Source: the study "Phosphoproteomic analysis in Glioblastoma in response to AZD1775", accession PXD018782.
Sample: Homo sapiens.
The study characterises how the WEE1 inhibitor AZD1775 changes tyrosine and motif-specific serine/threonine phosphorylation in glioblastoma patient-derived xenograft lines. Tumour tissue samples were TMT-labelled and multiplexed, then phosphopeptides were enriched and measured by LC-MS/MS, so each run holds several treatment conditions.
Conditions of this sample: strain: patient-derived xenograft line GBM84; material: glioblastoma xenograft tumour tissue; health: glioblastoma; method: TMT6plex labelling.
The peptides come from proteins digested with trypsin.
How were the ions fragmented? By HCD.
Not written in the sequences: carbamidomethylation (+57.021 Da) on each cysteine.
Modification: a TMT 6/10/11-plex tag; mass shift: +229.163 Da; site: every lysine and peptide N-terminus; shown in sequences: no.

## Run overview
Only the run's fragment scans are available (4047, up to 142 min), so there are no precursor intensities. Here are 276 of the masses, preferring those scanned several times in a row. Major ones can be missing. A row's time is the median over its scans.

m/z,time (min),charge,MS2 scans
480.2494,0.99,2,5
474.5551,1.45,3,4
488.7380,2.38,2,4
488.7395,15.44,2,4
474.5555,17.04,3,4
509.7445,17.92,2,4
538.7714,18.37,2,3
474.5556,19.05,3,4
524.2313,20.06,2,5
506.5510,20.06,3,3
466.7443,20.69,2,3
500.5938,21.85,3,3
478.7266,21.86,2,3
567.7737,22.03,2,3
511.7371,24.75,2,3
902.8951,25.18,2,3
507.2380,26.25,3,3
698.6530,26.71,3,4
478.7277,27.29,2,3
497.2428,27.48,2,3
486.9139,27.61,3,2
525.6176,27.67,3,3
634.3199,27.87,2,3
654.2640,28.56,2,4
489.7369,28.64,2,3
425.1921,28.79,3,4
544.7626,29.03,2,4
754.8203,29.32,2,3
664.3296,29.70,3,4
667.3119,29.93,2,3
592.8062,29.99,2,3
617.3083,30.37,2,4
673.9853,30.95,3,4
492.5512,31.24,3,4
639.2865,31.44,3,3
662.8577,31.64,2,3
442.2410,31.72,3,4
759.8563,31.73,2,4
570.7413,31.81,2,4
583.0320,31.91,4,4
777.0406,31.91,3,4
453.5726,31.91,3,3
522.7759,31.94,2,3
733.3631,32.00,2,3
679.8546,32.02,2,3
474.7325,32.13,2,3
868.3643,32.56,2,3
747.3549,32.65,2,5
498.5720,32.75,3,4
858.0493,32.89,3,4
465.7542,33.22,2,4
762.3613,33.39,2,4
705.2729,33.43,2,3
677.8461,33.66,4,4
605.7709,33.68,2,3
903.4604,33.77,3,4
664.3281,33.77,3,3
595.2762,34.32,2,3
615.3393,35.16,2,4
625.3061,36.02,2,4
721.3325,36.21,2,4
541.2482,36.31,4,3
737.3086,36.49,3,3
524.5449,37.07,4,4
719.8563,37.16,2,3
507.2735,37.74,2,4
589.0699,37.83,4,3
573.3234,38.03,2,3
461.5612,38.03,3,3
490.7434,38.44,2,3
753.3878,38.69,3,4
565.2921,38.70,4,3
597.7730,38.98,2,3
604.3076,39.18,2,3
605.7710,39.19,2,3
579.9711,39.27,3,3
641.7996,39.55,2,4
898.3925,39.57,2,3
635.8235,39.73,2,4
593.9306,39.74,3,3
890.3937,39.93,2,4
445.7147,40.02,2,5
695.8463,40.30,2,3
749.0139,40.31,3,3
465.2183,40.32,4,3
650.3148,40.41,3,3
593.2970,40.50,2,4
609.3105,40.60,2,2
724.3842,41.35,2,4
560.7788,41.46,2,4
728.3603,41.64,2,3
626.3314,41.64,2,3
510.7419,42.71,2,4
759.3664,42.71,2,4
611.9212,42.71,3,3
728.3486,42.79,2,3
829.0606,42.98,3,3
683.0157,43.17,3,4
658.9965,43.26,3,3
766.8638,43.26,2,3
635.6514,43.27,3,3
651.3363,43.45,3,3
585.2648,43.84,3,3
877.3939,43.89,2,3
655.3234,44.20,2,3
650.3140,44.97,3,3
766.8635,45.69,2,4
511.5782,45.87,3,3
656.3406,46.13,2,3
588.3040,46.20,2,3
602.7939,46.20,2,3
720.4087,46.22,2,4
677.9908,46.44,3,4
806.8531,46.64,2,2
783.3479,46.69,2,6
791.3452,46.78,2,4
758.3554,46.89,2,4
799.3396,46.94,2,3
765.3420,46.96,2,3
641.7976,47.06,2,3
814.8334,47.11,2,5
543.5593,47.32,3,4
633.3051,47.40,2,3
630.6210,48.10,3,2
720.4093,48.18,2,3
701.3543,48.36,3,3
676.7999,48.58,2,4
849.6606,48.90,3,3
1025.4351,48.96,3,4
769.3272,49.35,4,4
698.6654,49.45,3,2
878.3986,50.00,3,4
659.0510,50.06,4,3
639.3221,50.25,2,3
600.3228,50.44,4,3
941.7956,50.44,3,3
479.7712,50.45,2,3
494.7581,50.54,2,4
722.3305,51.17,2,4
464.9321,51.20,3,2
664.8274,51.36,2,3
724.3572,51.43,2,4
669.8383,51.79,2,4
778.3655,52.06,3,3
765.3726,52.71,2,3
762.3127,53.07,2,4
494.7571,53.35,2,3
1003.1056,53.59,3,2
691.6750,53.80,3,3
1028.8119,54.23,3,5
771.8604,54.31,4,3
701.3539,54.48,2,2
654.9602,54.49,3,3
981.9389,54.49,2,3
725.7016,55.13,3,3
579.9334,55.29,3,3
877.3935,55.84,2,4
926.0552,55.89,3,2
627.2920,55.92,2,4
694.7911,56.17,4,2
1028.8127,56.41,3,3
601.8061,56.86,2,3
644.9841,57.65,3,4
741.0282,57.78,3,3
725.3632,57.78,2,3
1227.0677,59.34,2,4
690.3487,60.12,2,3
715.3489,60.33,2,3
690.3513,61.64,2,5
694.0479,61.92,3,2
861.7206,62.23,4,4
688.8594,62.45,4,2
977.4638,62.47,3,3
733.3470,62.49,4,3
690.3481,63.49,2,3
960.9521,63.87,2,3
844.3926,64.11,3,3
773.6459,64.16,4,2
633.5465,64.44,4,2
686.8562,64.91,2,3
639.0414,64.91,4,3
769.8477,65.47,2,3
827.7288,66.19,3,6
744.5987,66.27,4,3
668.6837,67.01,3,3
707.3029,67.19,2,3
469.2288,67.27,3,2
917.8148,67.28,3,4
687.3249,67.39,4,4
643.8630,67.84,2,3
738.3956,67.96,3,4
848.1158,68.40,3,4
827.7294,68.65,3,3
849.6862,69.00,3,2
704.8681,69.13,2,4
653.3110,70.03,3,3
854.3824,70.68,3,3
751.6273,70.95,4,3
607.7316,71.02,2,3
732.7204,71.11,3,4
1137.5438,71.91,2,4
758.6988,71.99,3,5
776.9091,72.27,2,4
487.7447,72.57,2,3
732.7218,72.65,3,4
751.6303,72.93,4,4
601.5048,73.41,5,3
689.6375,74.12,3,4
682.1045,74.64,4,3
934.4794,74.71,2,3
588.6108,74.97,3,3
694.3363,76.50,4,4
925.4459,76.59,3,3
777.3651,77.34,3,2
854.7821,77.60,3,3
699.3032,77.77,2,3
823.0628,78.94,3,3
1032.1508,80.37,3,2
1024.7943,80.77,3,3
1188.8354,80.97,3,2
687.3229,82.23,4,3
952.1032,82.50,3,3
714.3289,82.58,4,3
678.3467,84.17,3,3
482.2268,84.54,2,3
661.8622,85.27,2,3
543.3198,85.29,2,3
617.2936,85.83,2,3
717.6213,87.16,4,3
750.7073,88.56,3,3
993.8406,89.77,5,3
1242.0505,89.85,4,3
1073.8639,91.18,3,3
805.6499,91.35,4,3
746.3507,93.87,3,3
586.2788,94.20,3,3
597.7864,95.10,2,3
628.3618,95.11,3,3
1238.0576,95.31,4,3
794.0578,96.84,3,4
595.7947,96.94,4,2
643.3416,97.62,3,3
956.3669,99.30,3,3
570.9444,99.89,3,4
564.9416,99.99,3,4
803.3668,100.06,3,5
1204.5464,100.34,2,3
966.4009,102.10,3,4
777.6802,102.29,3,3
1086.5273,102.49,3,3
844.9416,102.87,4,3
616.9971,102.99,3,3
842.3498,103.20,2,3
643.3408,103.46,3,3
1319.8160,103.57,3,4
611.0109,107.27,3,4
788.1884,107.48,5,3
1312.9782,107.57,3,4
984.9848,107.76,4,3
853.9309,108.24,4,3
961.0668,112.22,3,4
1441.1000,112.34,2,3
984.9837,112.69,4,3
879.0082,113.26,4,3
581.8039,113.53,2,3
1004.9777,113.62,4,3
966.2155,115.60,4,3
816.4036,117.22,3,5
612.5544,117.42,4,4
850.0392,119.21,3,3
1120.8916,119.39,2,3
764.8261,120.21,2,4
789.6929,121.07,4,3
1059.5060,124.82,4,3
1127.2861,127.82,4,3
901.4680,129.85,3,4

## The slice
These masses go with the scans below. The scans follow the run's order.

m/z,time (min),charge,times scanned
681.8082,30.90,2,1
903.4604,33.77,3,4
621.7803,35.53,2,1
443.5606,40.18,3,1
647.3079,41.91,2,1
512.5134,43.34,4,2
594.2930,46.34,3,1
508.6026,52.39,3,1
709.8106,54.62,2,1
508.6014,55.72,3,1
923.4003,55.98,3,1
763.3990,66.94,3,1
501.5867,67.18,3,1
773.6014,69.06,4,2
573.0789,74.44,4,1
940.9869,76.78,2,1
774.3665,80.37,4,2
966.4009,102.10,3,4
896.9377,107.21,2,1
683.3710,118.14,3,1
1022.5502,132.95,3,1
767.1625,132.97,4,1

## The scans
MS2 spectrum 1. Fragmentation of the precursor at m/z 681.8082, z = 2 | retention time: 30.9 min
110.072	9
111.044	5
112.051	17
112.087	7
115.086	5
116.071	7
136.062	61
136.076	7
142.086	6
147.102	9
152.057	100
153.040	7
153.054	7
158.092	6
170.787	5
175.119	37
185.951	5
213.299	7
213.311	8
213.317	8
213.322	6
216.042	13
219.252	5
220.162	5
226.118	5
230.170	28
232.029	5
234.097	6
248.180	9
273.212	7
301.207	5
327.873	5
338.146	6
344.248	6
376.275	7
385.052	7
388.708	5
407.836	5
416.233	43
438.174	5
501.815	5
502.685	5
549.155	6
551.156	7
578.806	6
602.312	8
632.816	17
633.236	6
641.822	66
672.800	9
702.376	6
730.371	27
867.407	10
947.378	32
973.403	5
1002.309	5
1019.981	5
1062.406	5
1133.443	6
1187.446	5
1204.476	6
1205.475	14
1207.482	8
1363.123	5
Ion assignments: 175.12 -> y1; 633.24 -> y4; 947.38 -> y6; 1062.41 -> y7; 301.21 -> b1; 416.23 -> b2; 602.31 -> b3; 730.37 -> b4; 973.40 -> b5; 158.09 -> y1-NH3; 273.21 -> a1; 702.38 -> a4; 632.82 -> parent-H3PO4++; 672.80 -> parent-H2O++; 112.09 -> immonium R-NH3; 136.08 -> immonium Y; 216.04 -> immonium Y(ph); 230.17 -> cleaved tag
Sequence: ADWQY[+79.9663]SQR
Conf.: near certain, 99%
Next best: none found

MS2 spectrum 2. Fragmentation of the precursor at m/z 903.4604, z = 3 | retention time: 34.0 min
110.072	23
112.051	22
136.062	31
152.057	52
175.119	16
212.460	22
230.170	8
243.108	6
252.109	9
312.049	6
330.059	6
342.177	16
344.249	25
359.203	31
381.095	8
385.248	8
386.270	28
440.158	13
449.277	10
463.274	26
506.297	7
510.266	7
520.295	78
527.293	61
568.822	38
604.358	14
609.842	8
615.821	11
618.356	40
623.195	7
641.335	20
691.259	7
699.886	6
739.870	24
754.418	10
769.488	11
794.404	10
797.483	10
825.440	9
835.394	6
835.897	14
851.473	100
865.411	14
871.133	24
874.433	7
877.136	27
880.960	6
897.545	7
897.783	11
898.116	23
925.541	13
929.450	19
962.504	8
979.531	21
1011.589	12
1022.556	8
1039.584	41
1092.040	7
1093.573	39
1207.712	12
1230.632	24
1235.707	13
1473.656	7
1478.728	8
Ion assignments: 175.12 -> y1; 359.20 -> y3; 527.29 -> y5; 641.34 -> y6; 754.42 -> y7; 851.47 -> y8; 979.53 -> y9; 1093.57 -> y10; 1230.63 -> y11; 615.82 -> y11++; 1473.66 -> y12; 835.39 -> y14++; 386.27 -> b1; 797.48 -> b6; 925.54 -> b7; 463.27 -> b7++; 1039.58 -> b8; 520.30 -> b8++; 568.82 -> b9++; 1235.71 -> b10; 618.36 -> b10++; 1478.73 -> b11; 739.87 -> b11++; 929.45 -> b14++; 342.18 -> y3-NH3; 510.27 -> y5-NH3; 962.50 -> y9-NH3; 1022.56 -> b8-NH3; 609.84 -> b10-NH3++; 769.49 -> a6; 897.55 -> a7; 1011.59 -> a8; 1207.71 -> a10; 897.78 -> parent-NH3+++; 243.11 -> int(QN); 252.11 -> int(HN); 381.10 -> int(Y[+79.9663]H); 440.16 -> int(PVY[+79.9663]); 623.20 -> int(Y[+79.9663]HNQ); 691.26 -> int(PVY[+79.9663]HN); 110.07 -> immonium H; 230.17 -> cleaved tag; 898.12 -> parent-NH3+++ isotope
Sequence: RPAGSVQNPVY[+79.9663]HNQPLNPAPSR
Conf.: near certain, 99%
Next best: none found

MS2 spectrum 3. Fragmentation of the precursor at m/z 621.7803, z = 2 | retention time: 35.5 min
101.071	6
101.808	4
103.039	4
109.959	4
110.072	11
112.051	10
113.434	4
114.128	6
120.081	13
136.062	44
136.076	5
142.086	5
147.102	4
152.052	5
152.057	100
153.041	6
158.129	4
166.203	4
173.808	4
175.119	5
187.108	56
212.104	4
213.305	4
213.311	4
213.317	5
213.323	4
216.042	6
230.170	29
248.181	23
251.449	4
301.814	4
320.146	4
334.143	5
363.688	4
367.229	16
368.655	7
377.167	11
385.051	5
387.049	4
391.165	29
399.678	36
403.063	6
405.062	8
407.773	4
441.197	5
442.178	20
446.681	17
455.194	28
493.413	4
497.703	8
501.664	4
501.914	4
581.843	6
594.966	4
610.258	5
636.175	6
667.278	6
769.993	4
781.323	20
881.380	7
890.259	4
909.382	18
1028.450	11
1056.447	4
Ion assignments: 187.11 -> y2; 367.23 -> b1; 610.26 -> b2; 667.28 -> b3; 781.32 -> b4; 391.17 -> b4++; 909.38 -> b5; 455.19 -> b5++; 1056.45 -> b6; 446.68 -> b5-NH3++; 881.38 -> a5; 1028.45 -> a6; 101.07 -> immonium Q; 110.07 -> immonium H; 120.08 -> immonium F; 136.08 -> immonium Y; 216.04 -> immonium Y(ph); 230.17 -> cleaved tag
Sequence: HY[+79.9663]GNQFPA
Conf.: near certain, 99%
Next best: none found

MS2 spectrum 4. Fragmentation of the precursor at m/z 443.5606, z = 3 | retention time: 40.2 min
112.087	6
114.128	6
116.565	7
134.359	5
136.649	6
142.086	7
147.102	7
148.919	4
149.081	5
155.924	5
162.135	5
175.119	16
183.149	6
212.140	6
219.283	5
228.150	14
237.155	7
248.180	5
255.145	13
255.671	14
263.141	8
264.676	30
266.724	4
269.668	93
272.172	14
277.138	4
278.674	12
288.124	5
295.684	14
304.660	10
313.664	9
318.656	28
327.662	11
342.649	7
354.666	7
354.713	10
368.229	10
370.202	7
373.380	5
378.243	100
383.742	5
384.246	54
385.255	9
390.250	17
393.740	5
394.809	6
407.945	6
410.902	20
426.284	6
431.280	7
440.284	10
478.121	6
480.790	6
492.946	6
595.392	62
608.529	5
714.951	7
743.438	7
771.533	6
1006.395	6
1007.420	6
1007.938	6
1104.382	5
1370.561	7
Ion assignments: 175.12 -> y1; 272.17 -> y2; 385.26 -> y3; 595.39 -> y5; 277.14 -> b2++; 255.15 -> y2-NH3; 368.23 -> y3-NH3; 228.15 -> b2-H3PO4++; 318.66 -> b3-H3PO4++; 410.90 -> parent-H3PO4+++; 112.09 -> immonium R-NH3
Sequence: S[+79.9663]RT[+79.9663]PLLPR
Conf.: likely, 75%
Next best: something else [long shot, 25%]

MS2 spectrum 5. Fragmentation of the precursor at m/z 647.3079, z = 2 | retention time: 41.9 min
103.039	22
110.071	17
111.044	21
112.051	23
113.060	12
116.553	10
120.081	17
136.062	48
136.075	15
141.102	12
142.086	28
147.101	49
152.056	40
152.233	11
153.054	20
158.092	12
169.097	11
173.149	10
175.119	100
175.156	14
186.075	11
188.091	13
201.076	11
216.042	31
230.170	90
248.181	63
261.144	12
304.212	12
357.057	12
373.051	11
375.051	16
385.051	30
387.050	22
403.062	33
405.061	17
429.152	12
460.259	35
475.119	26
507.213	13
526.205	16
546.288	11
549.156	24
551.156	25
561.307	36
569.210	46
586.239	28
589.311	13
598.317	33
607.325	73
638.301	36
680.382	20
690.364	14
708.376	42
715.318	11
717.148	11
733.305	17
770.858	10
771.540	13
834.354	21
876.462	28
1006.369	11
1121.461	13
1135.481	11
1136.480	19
Ion assignments: 175.12 -> y1; 586.24 -> y4; 733.31 -> y5; 834.35 -> y6; 460.26 -> b2; 561.31 -> b3; 708.38 -> b4; 876.46 -> b6; 158.09 -> y1-NH3; 569.21 -> y4-NH3; 690.36 -> b4-H2O; 680.38 -> a4; 598.32 -> parent-H3PO4++; 638.30 -> parent-H2O++; 120.08 -> immonium F; 136.08 -> immonium Y; 216.04 -> immonium Y(ph); 230.17 -> cleaved tag
Sequence: TETFPAY[+79.9663]R
Conf.: near certain, 99%
Next best: none found

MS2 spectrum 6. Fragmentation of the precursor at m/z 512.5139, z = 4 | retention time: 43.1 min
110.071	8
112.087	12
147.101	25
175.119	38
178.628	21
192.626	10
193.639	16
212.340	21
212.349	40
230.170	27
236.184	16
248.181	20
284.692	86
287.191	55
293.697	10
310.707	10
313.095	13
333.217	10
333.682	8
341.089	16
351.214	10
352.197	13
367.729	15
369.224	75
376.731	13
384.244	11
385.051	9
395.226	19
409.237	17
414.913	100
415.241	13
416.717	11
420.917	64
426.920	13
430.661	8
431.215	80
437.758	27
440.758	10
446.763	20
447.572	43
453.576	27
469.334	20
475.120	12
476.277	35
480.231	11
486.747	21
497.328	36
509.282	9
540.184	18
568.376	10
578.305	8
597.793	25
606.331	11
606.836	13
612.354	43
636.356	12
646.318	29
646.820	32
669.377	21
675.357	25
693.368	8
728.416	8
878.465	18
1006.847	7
Ion assignments: 175.12 -> y1; 369.22 -> y3; 376.73 -> y6++; 440.76 -> y7++; 476.28 -> y8++; 597.79 -> y9++; 646.32 -> y10++; 431.22 -> y10+++; 287.19 -> b1; 384.24 -> b2; 497.33 -> b3; 612.35 -> b4; 669.38 -> b5; 351.21 -> y3-H2O; 352.20 -> y3-NH3; 636.36 -> y5-NH3; 469.33 -> a3; 540.18 -> int(PY[+79.9663]AQ); 112.09 -> immonium R-NH3; 230.17 -> cleaved tag; 646.82 -> y10++ isotope
Sequence: GPLDGSPY[+79.9663]AQVQRPPR
Conf.: very likely, 85%
Next best: GPLDGS[+79.9663]PYAQVQRPPR [long shot, 15%]
The peaks do not settle the modification site.

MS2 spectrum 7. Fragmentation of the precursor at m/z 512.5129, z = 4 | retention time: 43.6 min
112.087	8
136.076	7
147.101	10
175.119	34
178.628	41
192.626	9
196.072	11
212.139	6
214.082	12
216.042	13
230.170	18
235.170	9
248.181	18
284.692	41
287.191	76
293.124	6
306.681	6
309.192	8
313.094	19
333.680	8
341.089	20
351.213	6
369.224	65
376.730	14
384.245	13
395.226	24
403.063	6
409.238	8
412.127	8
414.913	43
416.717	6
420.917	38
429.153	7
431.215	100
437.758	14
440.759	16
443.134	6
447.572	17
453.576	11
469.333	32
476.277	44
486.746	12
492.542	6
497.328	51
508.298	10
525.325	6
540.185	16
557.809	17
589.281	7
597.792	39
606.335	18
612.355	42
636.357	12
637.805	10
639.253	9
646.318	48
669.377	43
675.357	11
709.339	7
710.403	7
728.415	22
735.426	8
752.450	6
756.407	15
The same precursor as scan 6 and at about the same time. Recurring here: scan 6's y1, y3, y6++, y7++, y8++, y9++, y10++ and y10+++.
Ion assignments: 175.12 -> y1; 369.22 -> y3; 525.33 -> y4; 752.45 -> y6; 376.73 -> y6++; 440.76 -> y7++; 476.28 -> y8++; 597.79 -> y9++; 646.32 -> y10++; 431.22 -> y10+++; 287.19 -> b1; 384.25 -> b2; 497.33 -> b3; 612.36 -> b4; 669.38 -> b5; 756.41 -> b6; 351.21 -> y3-H2O; 508.30 -> y4-NH3; 636.36 -> y5-NH3; 735.43 -> y6-NH3; 589.28 -> y9-NH3++; 637.81 -> y10-NH3++; 709.34 -> y12-H2O++; 469.33 -> a3; 728.42 -> a6; 313.09 -> int(PY[+79.9663]-CO); 341.09 -> int(PY[+79.9663]); 412.13 -> int(PY[+79.9663]A); 443.13 -> int(Y[+79.9663]AQ); 540.19 -> int(PY[+79.9663]AQ); 639.25 -> int(PY[+79.9663]AQV); 112.09 -> immonium R-NH3; 136.08 -> immonium Y; 216.04 -> immonium Y(ph); 230.17 -> cleaved tag
Sequence: GPLDGSPY[+79.9663]AQVQRPPR
Conf.: very likely, 90%
Next best: GPLDGS[+79.9663]PYAQVQRPPR [long shot, 10%]
The peaks do not settle the modification site.

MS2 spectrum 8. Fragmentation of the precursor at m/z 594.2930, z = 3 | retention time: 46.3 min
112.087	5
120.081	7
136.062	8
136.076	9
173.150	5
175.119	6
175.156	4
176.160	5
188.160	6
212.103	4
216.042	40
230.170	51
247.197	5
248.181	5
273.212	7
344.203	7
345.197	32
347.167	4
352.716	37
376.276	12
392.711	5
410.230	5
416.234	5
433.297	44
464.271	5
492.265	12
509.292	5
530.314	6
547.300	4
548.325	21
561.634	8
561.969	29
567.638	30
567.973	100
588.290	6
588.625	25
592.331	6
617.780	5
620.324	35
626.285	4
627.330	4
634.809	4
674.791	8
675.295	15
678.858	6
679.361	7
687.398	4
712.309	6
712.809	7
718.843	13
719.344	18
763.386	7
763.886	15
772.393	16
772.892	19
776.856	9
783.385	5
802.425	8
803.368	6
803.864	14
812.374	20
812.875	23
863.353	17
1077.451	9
Ion assignments: 376.28 -> y1; 433.30 -> y2; 548.33 -> y3; 352.72 -> y4++; 410.23 -> y5++; 718.84 -> y9++; 345.20 -> b1; 492.27 -> b2; 620.32 -> b3; 863.35 -> b4; 1077.45 -> b6; 674.79 -> b8++; 530.31 -> y3-H2O; 687.40 -> y4-NH3; 344.20 -> y4-NH3++; 802.43 -> y5-NH3; 464.27 -> a2; 592.33 -> a3; 561.63 -> parent-H3PO4+++; 588.29 -> parent-H2O+++; 112.09 -> immonium R-NH3; 120.08 -> immonium F; 136.08 -> immonium Y; 216.04 -> immonium Y(ph); 230.17 -> cleaved tag; 719.34 -> y9++ isotope
Sequence: DFQY[+79.9663]VDRDGK
Conf.: near certain, 99%
Next best: none found

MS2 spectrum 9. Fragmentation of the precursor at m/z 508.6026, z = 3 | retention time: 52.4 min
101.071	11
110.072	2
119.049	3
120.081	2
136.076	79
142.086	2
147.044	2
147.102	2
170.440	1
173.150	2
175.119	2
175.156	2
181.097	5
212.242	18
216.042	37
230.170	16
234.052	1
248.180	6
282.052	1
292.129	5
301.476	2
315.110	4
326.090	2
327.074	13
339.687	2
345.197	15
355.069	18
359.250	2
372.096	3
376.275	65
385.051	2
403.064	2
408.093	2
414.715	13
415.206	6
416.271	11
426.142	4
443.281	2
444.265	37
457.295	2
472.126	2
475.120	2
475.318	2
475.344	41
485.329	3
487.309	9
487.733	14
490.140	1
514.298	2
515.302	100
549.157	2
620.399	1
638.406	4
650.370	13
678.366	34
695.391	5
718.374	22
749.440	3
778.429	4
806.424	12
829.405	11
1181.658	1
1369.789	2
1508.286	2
Ion assignments: 376.28 -> y1; 475.34 -> y2; 718.37 -> y3; 345.20 -> b1; 444.27 -> b2; 515.30 -> b3; 678.37 -> b4; 806.42 -> b5; 359.25 -> y1-NH3; 829.41 -> y4-NH3; 415.21 -> y4-NH3++; 416.27 -> a2; 487.31 -> a3; 650.37 -> a4; 778.43 -> a5; 292.13 -> int(YQ); 372.10 -> int(QY[+79.9663]); 101.07 -> immonium Q; 136.08 -> immonium Y; 216.04 -> immonium Y(ph); 230.17 -> cleaved tag
Sequence: DVAYQY[+79.9663]VK
Conf.: near certain, 99%
Next best: none found

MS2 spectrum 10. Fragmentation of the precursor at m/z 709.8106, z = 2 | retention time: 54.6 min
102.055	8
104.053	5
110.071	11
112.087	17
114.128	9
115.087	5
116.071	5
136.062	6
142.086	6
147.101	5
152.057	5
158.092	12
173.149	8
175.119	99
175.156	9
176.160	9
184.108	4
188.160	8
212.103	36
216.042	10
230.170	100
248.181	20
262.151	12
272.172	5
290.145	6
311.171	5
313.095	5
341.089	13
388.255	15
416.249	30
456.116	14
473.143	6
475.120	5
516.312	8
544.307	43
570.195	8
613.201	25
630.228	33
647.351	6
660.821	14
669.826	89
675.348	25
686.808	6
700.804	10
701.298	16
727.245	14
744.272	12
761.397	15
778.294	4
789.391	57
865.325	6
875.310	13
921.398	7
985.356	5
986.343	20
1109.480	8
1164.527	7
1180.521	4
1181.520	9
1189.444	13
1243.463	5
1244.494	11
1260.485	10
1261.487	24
Ion assignments: 175.12 -> y1; 290.15 -> y2; 630.23 -> y4; 744.27 -> y5; 875.31 -> y6; 416.25 -> b1; 544.31 -> b2; 675.35 -> b3; 789.39 -> b4; 1244.49 -> b7; 158.09 -> y1-NH3; 613.20 -> y4-NH3; 727.25 -> y5-NH3; 985.36 -> y7-H2O; 986.34 -> y7-NH3; 388.26 -> a1; 516.31 -> a2; 647.35 -> a3; 761.40 -> a4; 660.82 -> parent-H3PO4++; 700.80 -> parent-H2O++; 701.30 -> parent-NH3++; 184.11 -> int(NP-CO); 212.10 -> int(NP); 313.10 -> int(PY[+79.9663]-CO); 341.09 -> int(PY[+79.9663]); 456.12 -> int(PY[+79.9663]D); 104.05 -> immonium M; 112.09 -> immonium R-NH3; 216.04 -> immonium Y(ph); 230.17 -> cleaved tag
Sequence: WQMNPY[+79.9663]DR
Conf.: near certain, 99%
Next best: none found

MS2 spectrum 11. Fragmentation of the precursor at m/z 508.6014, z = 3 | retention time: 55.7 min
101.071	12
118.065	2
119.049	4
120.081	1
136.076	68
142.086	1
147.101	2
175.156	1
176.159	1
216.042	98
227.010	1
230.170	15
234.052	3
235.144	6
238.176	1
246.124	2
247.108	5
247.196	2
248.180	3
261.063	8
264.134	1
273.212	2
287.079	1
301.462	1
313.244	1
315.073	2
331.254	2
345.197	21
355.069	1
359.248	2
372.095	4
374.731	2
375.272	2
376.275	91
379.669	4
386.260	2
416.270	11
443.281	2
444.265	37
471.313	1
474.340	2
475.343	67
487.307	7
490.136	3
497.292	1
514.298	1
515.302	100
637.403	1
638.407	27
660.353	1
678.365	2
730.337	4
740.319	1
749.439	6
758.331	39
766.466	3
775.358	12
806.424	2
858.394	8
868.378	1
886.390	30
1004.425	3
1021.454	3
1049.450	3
Same precursor as scan 9, but 3 min later. A modification may sit on another residue here, which would move the fragments between the two sites. Shared peaks include scan 9's b1, b2, b3, y1 and y2.
Ion assignments: 376.28 -> y1; 475.34 -> y2; 238.18 -> y2++; 638.41 -> y3; 766.47 -> y4; 345.20 -> b1; 444.27 -> b2; 515.30 -> b3; 758.33 -> b4; 886.39 -> b5; 1049.45 -> b6; 359.25 -> y1-NH3; 749.44 -> y4-NH3; 497.29 -> b3-H2O; 740.32 -> b4-H2O; 868.38 -> b5-H2O; 416.27 -> a2; 487.31 -> a3; 730.34 -> a4; 858.39 -> a5; 1021.45 -> a6; 287.08 -> int(AY[+79.9663]-CO); 315.07 -> int(AY[+79.9663]); 372.10 -> int(Y[+79.9663]Q); 101.07 -> immonium Q; 136.08 -> immonium Y; 216.04 -> immonium Y(ph); 230.17 -> cleaved tag
Sequence: DVAY[+79.9663]QYVK
Conf.: near certain, 99%
Next best: none found

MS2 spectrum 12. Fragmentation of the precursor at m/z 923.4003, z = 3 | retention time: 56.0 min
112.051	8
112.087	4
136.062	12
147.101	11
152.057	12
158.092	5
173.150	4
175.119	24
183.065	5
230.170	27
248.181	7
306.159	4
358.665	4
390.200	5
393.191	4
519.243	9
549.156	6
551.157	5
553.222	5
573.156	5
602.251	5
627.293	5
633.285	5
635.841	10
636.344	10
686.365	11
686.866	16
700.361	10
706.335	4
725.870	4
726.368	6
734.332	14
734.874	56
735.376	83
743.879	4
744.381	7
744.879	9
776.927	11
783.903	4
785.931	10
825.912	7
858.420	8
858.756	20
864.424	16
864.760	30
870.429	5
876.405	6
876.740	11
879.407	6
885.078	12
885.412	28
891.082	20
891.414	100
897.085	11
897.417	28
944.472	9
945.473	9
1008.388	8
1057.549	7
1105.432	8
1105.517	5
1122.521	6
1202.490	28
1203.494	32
Ion assignments: 175.12 -> y1; 306.16 -> y2; 393.19 -> y3; 1008.39 -> y8; 1105.43 -> y9; 553.22 -> y9++; 1202.49 -> y10; 390.20 -> b1; 519.24 -> b2; 633.29 -> b3; 734.33 -> b4; 944.47 -> b6; 1057.55 -> b7; 635.84 -> b9++; 700.36 -> b10++; 158.09 -> y1-NH3; 734.87 -> b11-H3PO4++; 706.34 -> a4; 112.09 -> immonium R-NH3; 230.17 -> cleaved tag; 636.34 -> b9++ isotope; 735.38 -> b11-H3PO4++ isotope; 945.47 -> b6 isotope; 1203.49 -> y10 isotope
Sequence: CENTPLIGRES[+79.9663]PPPSY[+79.9663]TSSMR
Conf.: very likely, 90%
Next best: none found

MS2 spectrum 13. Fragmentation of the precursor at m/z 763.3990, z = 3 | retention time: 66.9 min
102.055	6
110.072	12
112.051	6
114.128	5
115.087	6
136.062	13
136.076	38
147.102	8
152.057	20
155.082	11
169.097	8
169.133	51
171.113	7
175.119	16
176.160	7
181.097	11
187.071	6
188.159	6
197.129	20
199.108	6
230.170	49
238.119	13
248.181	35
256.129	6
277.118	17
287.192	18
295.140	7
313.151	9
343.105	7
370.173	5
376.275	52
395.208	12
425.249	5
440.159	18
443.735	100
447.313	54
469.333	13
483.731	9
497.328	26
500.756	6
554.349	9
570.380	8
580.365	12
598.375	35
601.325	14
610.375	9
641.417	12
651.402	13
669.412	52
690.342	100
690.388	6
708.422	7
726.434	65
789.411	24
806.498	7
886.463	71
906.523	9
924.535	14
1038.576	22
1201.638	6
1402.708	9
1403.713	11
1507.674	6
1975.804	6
Ion assignments: 376.28 -> y1; 447.31 -> y2; 690.34 -> y3; 789.41 -> y4; 395.21 -> y4++; 886.46 -> y5; 443.74 -> y5++; 500.76 -> y6++; 287.19 -> b1; 497.33 -> b3; 598.38 -> b4; 669.41 -> b5; 726.43 -> b6; 924.54 -> b8; 1038.58 -> b9; 1201.64 -> b10; 1402.71 -> b12; 580.37 -> b4-H2O; 651.40 -> b5-H2O; 708.42 -> b6-H2O; 906.52 -> b8-H2O; 469.33 -> a3; 570.38 -> a4; 641.42 -> a5; 155.08 -> int(GP); 169.13 -> int(PV-CO); 171.11 -> int(PT-CO); 181.10 -> int(PT-H2O); 197.13 -> int(PV); 199.11 -> int(PT); 238.12 -> int(GPT-H2O); 256.13 -> int(GPT); 295.14 -> int(PTN-H2O); 313.15 -> int(PTN); 343.11 -> int(VY[+79.9663]); 370.17 -> int(GPTN); 440.16 -> int(PVY[+79.9663]); 136.08 -> immonium Y; 230.17 -> cleaved tag; 1403.71 -> b12 isotope
Sequence: GPLTAGPTNYSNPVY[+79.9663]AK
Conf.: near certain, 99%
Next best: none found

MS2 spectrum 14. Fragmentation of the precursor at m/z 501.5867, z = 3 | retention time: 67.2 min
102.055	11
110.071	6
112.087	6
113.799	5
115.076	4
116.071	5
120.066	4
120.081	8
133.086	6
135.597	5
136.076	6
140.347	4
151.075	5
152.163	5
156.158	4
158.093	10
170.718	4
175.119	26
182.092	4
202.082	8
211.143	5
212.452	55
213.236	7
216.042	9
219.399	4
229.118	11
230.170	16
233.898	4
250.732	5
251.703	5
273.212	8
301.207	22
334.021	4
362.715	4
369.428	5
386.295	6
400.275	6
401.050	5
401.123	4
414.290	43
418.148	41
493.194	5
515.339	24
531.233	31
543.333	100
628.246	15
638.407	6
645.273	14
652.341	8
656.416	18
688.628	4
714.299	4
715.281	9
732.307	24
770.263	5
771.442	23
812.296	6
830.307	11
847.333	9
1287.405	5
Ion assignments: 175.12 -> y1; 418.15 -> y2; 531.23 -> y3; 645.27 -> y4; 732.31 -> y5; 847.33 -> y6; 301.21 -> b1; 414.29 -> b2; 543.33 -> b3; 656.42 -> b4; 771.44 -> b5; 158.09 -> y1-NH3; 401.12 -> y2-NH3; 628.25 -> y4-NH3; 714.30 -> y5-H2O; 715.28 -> y5-NH3; 830.31 -> y6-NH3; 638.41 -> b4-H2O; 273.21 -> a1; 386.30 -> a2; 515.34 -> a3; 202.08 -> int(SN); 229.12 -> int(LD); 102.06 -> immonium E; 112.09 -> immonium R-NH3; 136.08 -> immonium Y; 216.04 -> immonium Y(ph); 230.17 -> cleaved tag
Sequence: ALELDSNLY[+79.9663]R
Conf.: near certain, 99%
Next best: none found

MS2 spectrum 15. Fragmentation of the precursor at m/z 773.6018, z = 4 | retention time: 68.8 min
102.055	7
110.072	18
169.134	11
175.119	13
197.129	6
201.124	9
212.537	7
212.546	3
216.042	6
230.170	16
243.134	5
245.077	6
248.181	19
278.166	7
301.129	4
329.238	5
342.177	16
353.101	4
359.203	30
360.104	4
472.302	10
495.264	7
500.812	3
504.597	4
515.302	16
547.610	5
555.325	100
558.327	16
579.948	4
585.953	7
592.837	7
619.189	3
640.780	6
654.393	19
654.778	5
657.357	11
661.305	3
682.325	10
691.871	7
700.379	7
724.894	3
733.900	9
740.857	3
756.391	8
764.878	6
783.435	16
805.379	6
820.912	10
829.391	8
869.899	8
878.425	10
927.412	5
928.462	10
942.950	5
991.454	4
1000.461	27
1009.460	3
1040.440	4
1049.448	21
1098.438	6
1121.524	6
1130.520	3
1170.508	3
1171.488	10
Ion assignments: 175.12 -> y1; 359.20 -> y3; 555.33 -> y5; 278.17 -> y5++; 654.39 -> y6; 783.44 -> y7; 329.24 -> b1; 515.30 -> b3; 472.30 -> b5++; 500.81 -> b6++; 558.33 -> b7++; 1098.44 -> b15++; 342.18 -> y3-NH3; 592.84 -> b8-H3PO4++; 657.36 -> b9-H3PO4++; 740.86 -> b10-H3PO4++; 805.38 -> b11-H3PO4++; 869.90 -> b12-H3PO4++; 927.41 -> b13-H3PO4++; 1049.45 -> b15-H3PO4++; 1170.51 -> b17-H3PO4++; 169.13 -> int(VP-CO); 197.13 -> int(VP); 243.13 -> int(LE); 245.08 -> int(ED); 360.10 -> int(DED); 102.06 -> immonium E; 230.17 -> cleaved tag
Sequence: VADAKGDS[+79.9663]ES[+79.9663]EEDEDLEVPVPSR
Conf.: near certain, 99%
Next best: none found

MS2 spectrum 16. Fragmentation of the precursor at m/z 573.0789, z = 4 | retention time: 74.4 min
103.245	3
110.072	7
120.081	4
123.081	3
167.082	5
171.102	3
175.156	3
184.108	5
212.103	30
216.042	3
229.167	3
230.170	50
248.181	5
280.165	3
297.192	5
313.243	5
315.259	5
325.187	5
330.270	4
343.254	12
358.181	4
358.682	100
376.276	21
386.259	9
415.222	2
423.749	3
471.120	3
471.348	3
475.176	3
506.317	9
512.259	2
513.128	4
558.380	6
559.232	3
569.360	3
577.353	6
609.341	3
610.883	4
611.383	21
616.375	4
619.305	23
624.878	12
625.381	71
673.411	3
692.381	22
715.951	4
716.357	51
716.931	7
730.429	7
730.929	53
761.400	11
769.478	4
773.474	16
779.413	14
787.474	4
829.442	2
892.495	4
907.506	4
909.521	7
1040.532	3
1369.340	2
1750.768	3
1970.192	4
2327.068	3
Ion assignments: 376.28 -> y1; 619.31 -> y2; 716.36 -> y3; 358.68 -> y3++; 829.44 -> y4; 415.22 -> y4++; 1040.53 -> y6; 343.25 -> b1; 506.32 -> b2; 577.35 -> b3; 692.38 -> b4; 779.41 -> b5; 892.50 -> b6; 625.38 -> b7++; 730.93 -> b9++; 787.47 -> b10++; 512.26 -> y6-NH3++; 761.40 -> b5-H2O; 616.38 -> b7-H2O++; 315.26 -> a1; 184.11 -> int(PN-CO); 212.10 -> int(PN); 325.19 -> int(PNI); 471.35 -> int(LK); 558.38 -> int(SLK); 569.36 -> int(KPN); 673.41 -> int(DSLK); 216.04 -> immonium Y(ph); 230.17 -> cleaved tag
Sequence: IYADSLKPNIPY[+79.9663]K
Conf.: near certain, 99%
Next best: none found

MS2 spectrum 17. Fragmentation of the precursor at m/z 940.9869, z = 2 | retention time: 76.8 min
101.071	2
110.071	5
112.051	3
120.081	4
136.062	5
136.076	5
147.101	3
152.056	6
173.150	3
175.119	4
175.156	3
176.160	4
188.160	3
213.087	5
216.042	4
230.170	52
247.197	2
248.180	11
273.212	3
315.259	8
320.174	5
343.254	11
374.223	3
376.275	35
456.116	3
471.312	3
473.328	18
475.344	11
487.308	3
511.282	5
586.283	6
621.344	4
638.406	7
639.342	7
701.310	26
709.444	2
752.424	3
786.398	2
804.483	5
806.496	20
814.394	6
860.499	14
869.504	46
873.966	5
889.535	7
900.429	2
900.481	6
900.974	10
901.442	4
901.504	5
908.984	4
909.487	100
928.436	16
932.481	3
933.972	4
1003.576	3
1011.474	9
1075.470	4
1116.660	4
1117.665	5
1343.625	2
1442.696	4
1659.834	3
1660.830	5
Ion assignments: 376.28 -> y1; 475.34 -> y2; 638.41 -> y3; 709.44 -> y4; 806.50 -> y5; 343.25 -> b1; 586.28 -> b2; 701.31 -> b3; 814.39 -> b4; 928.44 -> b5; 1075.47 -> b6; 889.54 -> y6-CH4SO; 1003.58 -> y7-CH4SO; 1116.66 -> y8-CH4SO; 639.34 -> y9-H2O++; 1011.47 -> b6-CH4SO; 315.26 -> a1; 786.40 -> a4; 908.98 -> parent-CH4SO++; 136.08 -> immonium Y; 216.04 -> immonium Y(ph); 230.17 -> cleaved tag; 1117.67 -> y8-CH4SO isotope
Sequence: LY[+79.9663]DLNM[+15.9949]PAYVK
Conf.: near certain, 99%
Next best: none found

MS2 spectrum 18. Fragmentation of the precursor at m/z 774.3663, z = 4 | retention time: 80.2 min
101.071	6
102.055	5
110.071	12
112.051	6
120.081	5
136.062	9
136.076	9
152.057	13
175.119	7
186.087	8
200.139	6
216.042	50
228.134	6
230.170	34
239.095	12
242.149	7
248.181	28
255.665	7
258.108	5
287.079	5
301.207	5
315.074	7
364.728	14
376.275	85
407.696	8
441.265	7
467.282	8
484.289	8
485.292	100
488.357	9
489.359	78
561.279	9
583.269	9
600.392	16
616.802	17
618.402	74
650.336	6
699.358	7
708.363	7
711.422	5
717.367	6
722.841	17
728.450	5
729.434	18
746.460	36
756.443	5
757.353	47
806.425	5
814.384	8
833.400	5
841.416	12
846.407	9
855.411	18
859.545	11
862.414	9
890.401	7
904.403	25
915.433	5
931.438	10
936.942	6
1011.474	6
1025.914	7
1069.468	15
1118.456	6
Ion assignments: 376.28 -> y1; 489.36 -> y2; 618.40 -> y3; 746.46 -> y4; 859.55 -> y5; 301.21 -> b1; 583.27 -> b3; 616.80 -> b9++; 722.84 -> b11++; 904.40 -> b14++; 1025.91 -> b15++; 1118.46 -> b17++; 600.39 -> y3-H2O; 728.45 -> y4-H2O; 729.43 -> y4-NH3; 364.73 -> y4-H2O++; 485.29 -> b3-H3PO4; 757.35 -> b12-H3PO4++; 855.41 -> b14-H3PO4++; 1069.47 -> b17-H3PO4++; 186.09 -> int(QG); 200.14 -> int(NL-CO); 228.13 -> int(NL); 242.15 -> int(LQ); 258.11 -> int(QE); 287.08 -> int(Y[+79.9663]A-CO); 315.07 -> int(Y[+79.9663]A); 650.34 -> int(PPNQGR); 101.07 -> immonium Q; 102.06 -> immonium E; 136.08 -> immonium Y; 216.04 -> immonium Y(ph); 230.17 -> cleaved tag
Sequence: ATT[+79.9663]PPNQGRPDS[+79.9663]PVY[+79.9663]ANLQELK
Conf.: likely, 75%
Next best: AT[+79.9663]TPPNQGRPDS[+79.9663]PVY[+79.9663]ANLQELK [long shot, 20%]
The peaks do not settle the modification site.

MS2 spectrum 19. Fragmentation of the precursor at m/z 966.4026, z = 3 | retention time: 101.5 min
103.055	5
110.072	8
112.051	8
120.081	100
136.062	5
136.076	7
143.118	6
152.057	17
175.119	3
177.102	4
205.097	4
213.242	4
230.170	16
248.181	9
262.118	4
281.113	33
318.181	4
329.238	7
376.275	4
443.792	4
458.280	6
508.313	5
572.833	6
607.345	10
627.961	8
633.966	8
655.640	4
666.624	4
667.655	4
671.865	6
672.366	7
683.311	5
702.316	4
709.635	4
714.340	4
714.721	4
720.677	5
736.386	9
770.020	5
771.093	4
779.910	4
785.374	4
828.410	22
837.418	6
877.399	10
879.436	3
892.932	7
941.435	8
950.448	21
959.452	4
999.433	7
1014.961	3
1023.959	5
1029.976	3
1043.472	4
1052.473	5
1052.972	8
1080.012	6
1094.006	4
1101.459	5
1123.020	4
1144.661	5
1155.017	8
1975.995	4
Ion assignments: 281.11 -> y2; 329.24 -> b1; 458.28 -> b2; 443.79 -> b4++; 508.31 -> b5++; 1144.66 -> b6; 572.83 -> b6++; 785.37 -> b9++; 607.35 -> b7-H3PO4++; 671.87 -> b8-H3PO4++; 736.39 -> b9-H3PO4++; 877.40 -> b11-H3PO4++; 999.43 -> b13-H3PO4++; 1101.46 -> b15-H3PO4++; 177.10 -> int(GF-CO); 205.10 -> int(GF); 262.12 -> int(GFG); 318.18 -> int(FGL); 120.08 -> immonium F; 230.17 -> cleaved tag; 672.37 -> b8-H3PO4++ isotope
Sequence: VEAKEES[+79.9663]EES[+79.9663]DEDM[+15.9949]GFGLFD
Conf.: near certain, 99%
Next best: none found

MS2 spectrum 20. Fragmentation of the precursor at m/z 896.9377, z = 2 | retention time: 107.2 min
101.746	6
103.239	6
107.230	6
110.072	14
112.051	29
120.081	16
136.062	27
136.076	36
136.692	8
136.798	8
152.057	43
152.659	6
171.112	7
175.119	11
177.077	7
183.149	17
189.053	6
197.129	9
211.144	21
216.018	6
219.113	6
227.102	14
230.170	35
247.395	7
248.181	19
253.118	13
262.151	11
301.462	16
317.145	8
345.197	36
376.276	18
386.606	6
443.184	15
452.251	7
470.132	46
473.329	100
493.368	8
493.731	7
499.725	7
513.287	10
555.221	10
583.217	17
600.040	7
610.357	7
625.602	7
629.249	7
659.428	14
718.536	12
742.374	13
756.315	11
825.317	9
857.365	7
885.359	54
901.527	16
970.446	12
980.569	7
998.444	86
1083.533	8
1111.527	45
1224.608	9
Ion assignments: 253.12 -> y2; 345.20 -> b1; 513.29 -> b3; 756.32 -> b4; 885.36 -> b5; 998.44 -> b6; 1111.53 -> b7; 1224.61 -> b8; 857.37 -> a5; 970.45 -> a6; 1083.53 -> a7; 317.15 -> int(TGGT); 136.08 -> immonium Y; 230.17 -> cleaved tag
Sequence: DPAY[+79.9663]ELLITGGTYA
Conf.: near certain, 99%
Next best: none found

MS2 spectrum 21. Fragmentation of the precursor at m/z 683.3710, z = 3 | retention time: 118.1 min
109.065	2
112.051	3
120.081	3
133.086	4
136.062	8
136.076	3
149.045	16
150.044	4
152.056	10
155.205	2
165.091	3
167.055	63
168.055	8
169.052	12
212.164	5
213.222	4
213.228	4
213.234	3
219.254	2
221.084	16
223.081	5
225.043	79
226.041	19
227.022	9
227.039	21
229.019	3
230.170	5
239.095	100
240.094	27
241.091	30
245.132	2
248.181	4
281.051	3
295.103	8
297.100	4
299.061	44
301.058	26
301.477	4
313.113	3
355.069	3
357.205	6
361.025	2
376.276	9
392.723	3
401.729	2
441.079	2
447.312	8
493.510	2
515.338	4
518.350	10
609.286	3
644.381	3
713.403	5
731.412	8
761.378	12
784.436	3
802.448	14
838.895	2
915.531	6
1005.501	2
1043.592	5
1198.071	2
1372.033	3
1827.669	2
Ion assignments: 376.28 -> y1; 447.31 -> y2; 518.35 -> y3; 761.38 -> y4; 1005.50 -> y6; 515.34 -> b3; 644.38 -> b4; 731.41 -> b5; 802.45 -> b6; 915.53 -> b7; 1043.59 -> b8; 713.40 -> b5-H2O; 784.44 -> b6-H2O; 136.08 -> immonium Y; 230.17 -> cleaved tag
Sequence: TLAESALQMLY[+79.9663]AAK
Conf.: very likely, 90%
Next best: none found

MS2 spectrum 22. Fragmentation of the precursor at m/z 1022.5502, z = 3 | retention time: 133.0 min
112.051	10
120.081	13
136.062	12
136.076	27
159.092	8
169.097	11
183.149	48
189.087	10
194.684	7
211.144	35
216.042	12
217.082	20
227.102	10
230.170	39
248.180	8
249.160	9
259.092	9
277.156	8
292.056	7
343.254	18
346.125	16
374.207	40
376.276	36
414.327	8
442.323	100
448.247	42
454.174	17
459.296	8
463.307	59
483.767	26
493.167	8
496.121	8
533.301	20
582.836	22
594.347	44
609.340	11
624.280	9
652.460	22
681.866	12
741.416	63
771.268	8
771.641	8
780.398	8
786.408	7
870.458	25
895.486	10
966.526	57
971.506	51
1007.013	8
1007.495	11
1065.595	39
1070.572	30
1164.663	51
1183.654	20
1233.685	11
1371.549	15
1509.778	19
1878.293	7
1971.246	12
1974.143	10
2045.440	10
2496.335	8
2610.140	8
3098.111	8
Ion assignments: 376.28 -> y1; 463.31 -> y2; 594.35 -> y3; 741.42 -> y4; 870.46 -> y5; 971.51 -> y6; 1070.57 -> y7; 1183.65 -> y8; 343.25 -> b1; 442.32 -> b2; 652.46 -> b4; 895.49 -> b5; 966.53 -> b6; 1065.60 -> b7; 1164.66 -> b8; 1509.78 -> b11; 1233.69 -> b9-H2O; 414.33 -> a2; 183.15 -> int(PL-CO); 189.09 -> int(SE-CO); 211.14 -> int(PL); 217.08 -> int(SE); 227.10 -> int(EP); 249.16 -> int(IY-CO); 259.09 -> int(EE); 277.16 -> int(IY); 346.13 -> int(SEE); 374.21 -> int(PIY); 454.17 -> int(PLY[+79.9663]); 624.28 -> int(PLY[+79.9663]AV); 120.08 -> immonium F; 136.08 -> immonium Y; 216.04 -> immonium Y(ph); 230.17 -> cleaved tag
Sequence: LVPLY[+79.9663]AVVSEEPIYIVTEFMSK
Conf.: near certain, 99%
Next best: none found

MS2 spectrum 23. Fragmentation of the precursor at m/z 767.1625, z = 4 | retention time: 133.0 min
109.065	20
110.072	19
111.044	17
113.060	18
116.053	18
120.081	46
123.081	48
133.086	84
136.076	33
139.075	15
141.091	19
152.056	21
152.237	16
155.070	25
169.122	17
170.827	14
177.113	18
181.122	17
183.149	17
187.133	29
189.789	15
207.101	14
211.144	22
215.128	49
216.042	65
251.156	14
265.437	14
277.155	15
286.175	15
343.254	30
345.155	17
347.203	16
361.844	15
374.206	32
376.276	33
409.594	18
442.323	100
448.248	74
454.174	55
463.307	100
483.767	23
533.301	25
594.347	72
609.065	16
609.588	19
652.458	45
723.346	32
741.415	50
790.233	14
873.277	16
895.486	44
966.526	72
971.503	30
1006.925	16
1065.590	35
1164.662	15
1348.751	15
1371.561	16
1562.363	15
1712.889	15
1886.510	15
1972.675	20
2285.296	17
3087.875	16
Same neutral mass as scan 22, in a different charge state and at about the same time. The peaks in common include that scan's b6, b7, b8, y1, y2, y3, y4 and y6.
Ion assignments: 376.28 -> y1; 463.31 -> y2; 594.35 -> y3; 741.42 -> y4; 971.50 -> y6; 343.25 -> b1; 442.32 -> b2; 652.46 -> b4; 895.49 -> b5; 966.53 -> b6; 1065.59 -> b7; 1164.66 -> b8; 286.18 -> int(VVS); 374.21 -> int(PIY); 454.17 -> int(PLY[+79.9663]); 723.35 -> int(PLY[+79.9663]AVV); 120.08 -> immonium F; 136.08 -> immonium Y; 216.04 -> immonium Y(ph)
Sequence: LVPLY[+79.9663]AVVSEEPIYIVTEFMSK
Conf.: near certain, 99%
Next best: none found

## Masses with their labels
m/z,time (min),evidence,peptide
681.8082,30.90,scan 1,ADWQY[+79.9663]SQR
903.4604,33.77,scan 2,RPAGSVQNPVY[+79.9663]HNQPLNPAPSR
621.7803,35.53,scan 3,HY[+79.9663]GNQFPA
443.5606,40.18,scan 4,S[+79.9663]RT[+79.9663]PLLPR (uncertain)
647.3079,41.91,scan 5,TETFPAY[+79.9663]R
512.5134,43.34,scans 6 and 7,GPLDGSPY[+79.9663]AQVQRPPR (site uncertain)
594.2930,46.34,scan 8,DFQY[+79.9663]VDRDGK
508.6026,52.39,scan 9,DVAYQY[+79.9663]VK
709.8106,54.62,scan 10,WQMNPY[+79.9663]DR
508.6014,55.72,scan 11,DVAY[+79.9663]QYVK
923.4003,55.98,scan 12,CENTPLIGRES[+79.9663]PPPSY[+79.9663]TSSMR
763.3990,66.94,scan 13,GPLTAGPTNYSNPVY[+79.9663]AK
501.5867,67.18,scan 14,ALELDSNLY[+79.9663]R
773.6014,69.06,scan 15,VADAKGDS[+79.9663]ES[+79.9663]EEDEDLEVPVPSR
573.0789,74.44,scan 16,IYADSLKPNIPY[+79.9663]K
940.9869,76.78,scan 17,LY[+79.9663]DLNM[+15.9949]PAYVK
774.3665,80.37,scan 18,ATT[+79.9663]PPNQGRPDS[+79.9663]PVY[+79.9663]ANLQELK (site uncertain)
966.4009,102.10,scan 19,VEAKEES[+79.9663]EES[+79.9663]DEDM[+15.9949]GFGLFD
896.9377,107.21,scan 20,DPAY[+79.9663]ELLITGGTYA
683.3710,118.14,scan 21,TLAESALQMLY[+79.9663]AAK
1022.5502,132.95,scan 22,LVPLY[+79.9663]AVVSEEPIYIVTEFMSK
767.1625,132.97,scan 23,LVPLY[+79.9663]AVVSEEPIYIVTEFMSK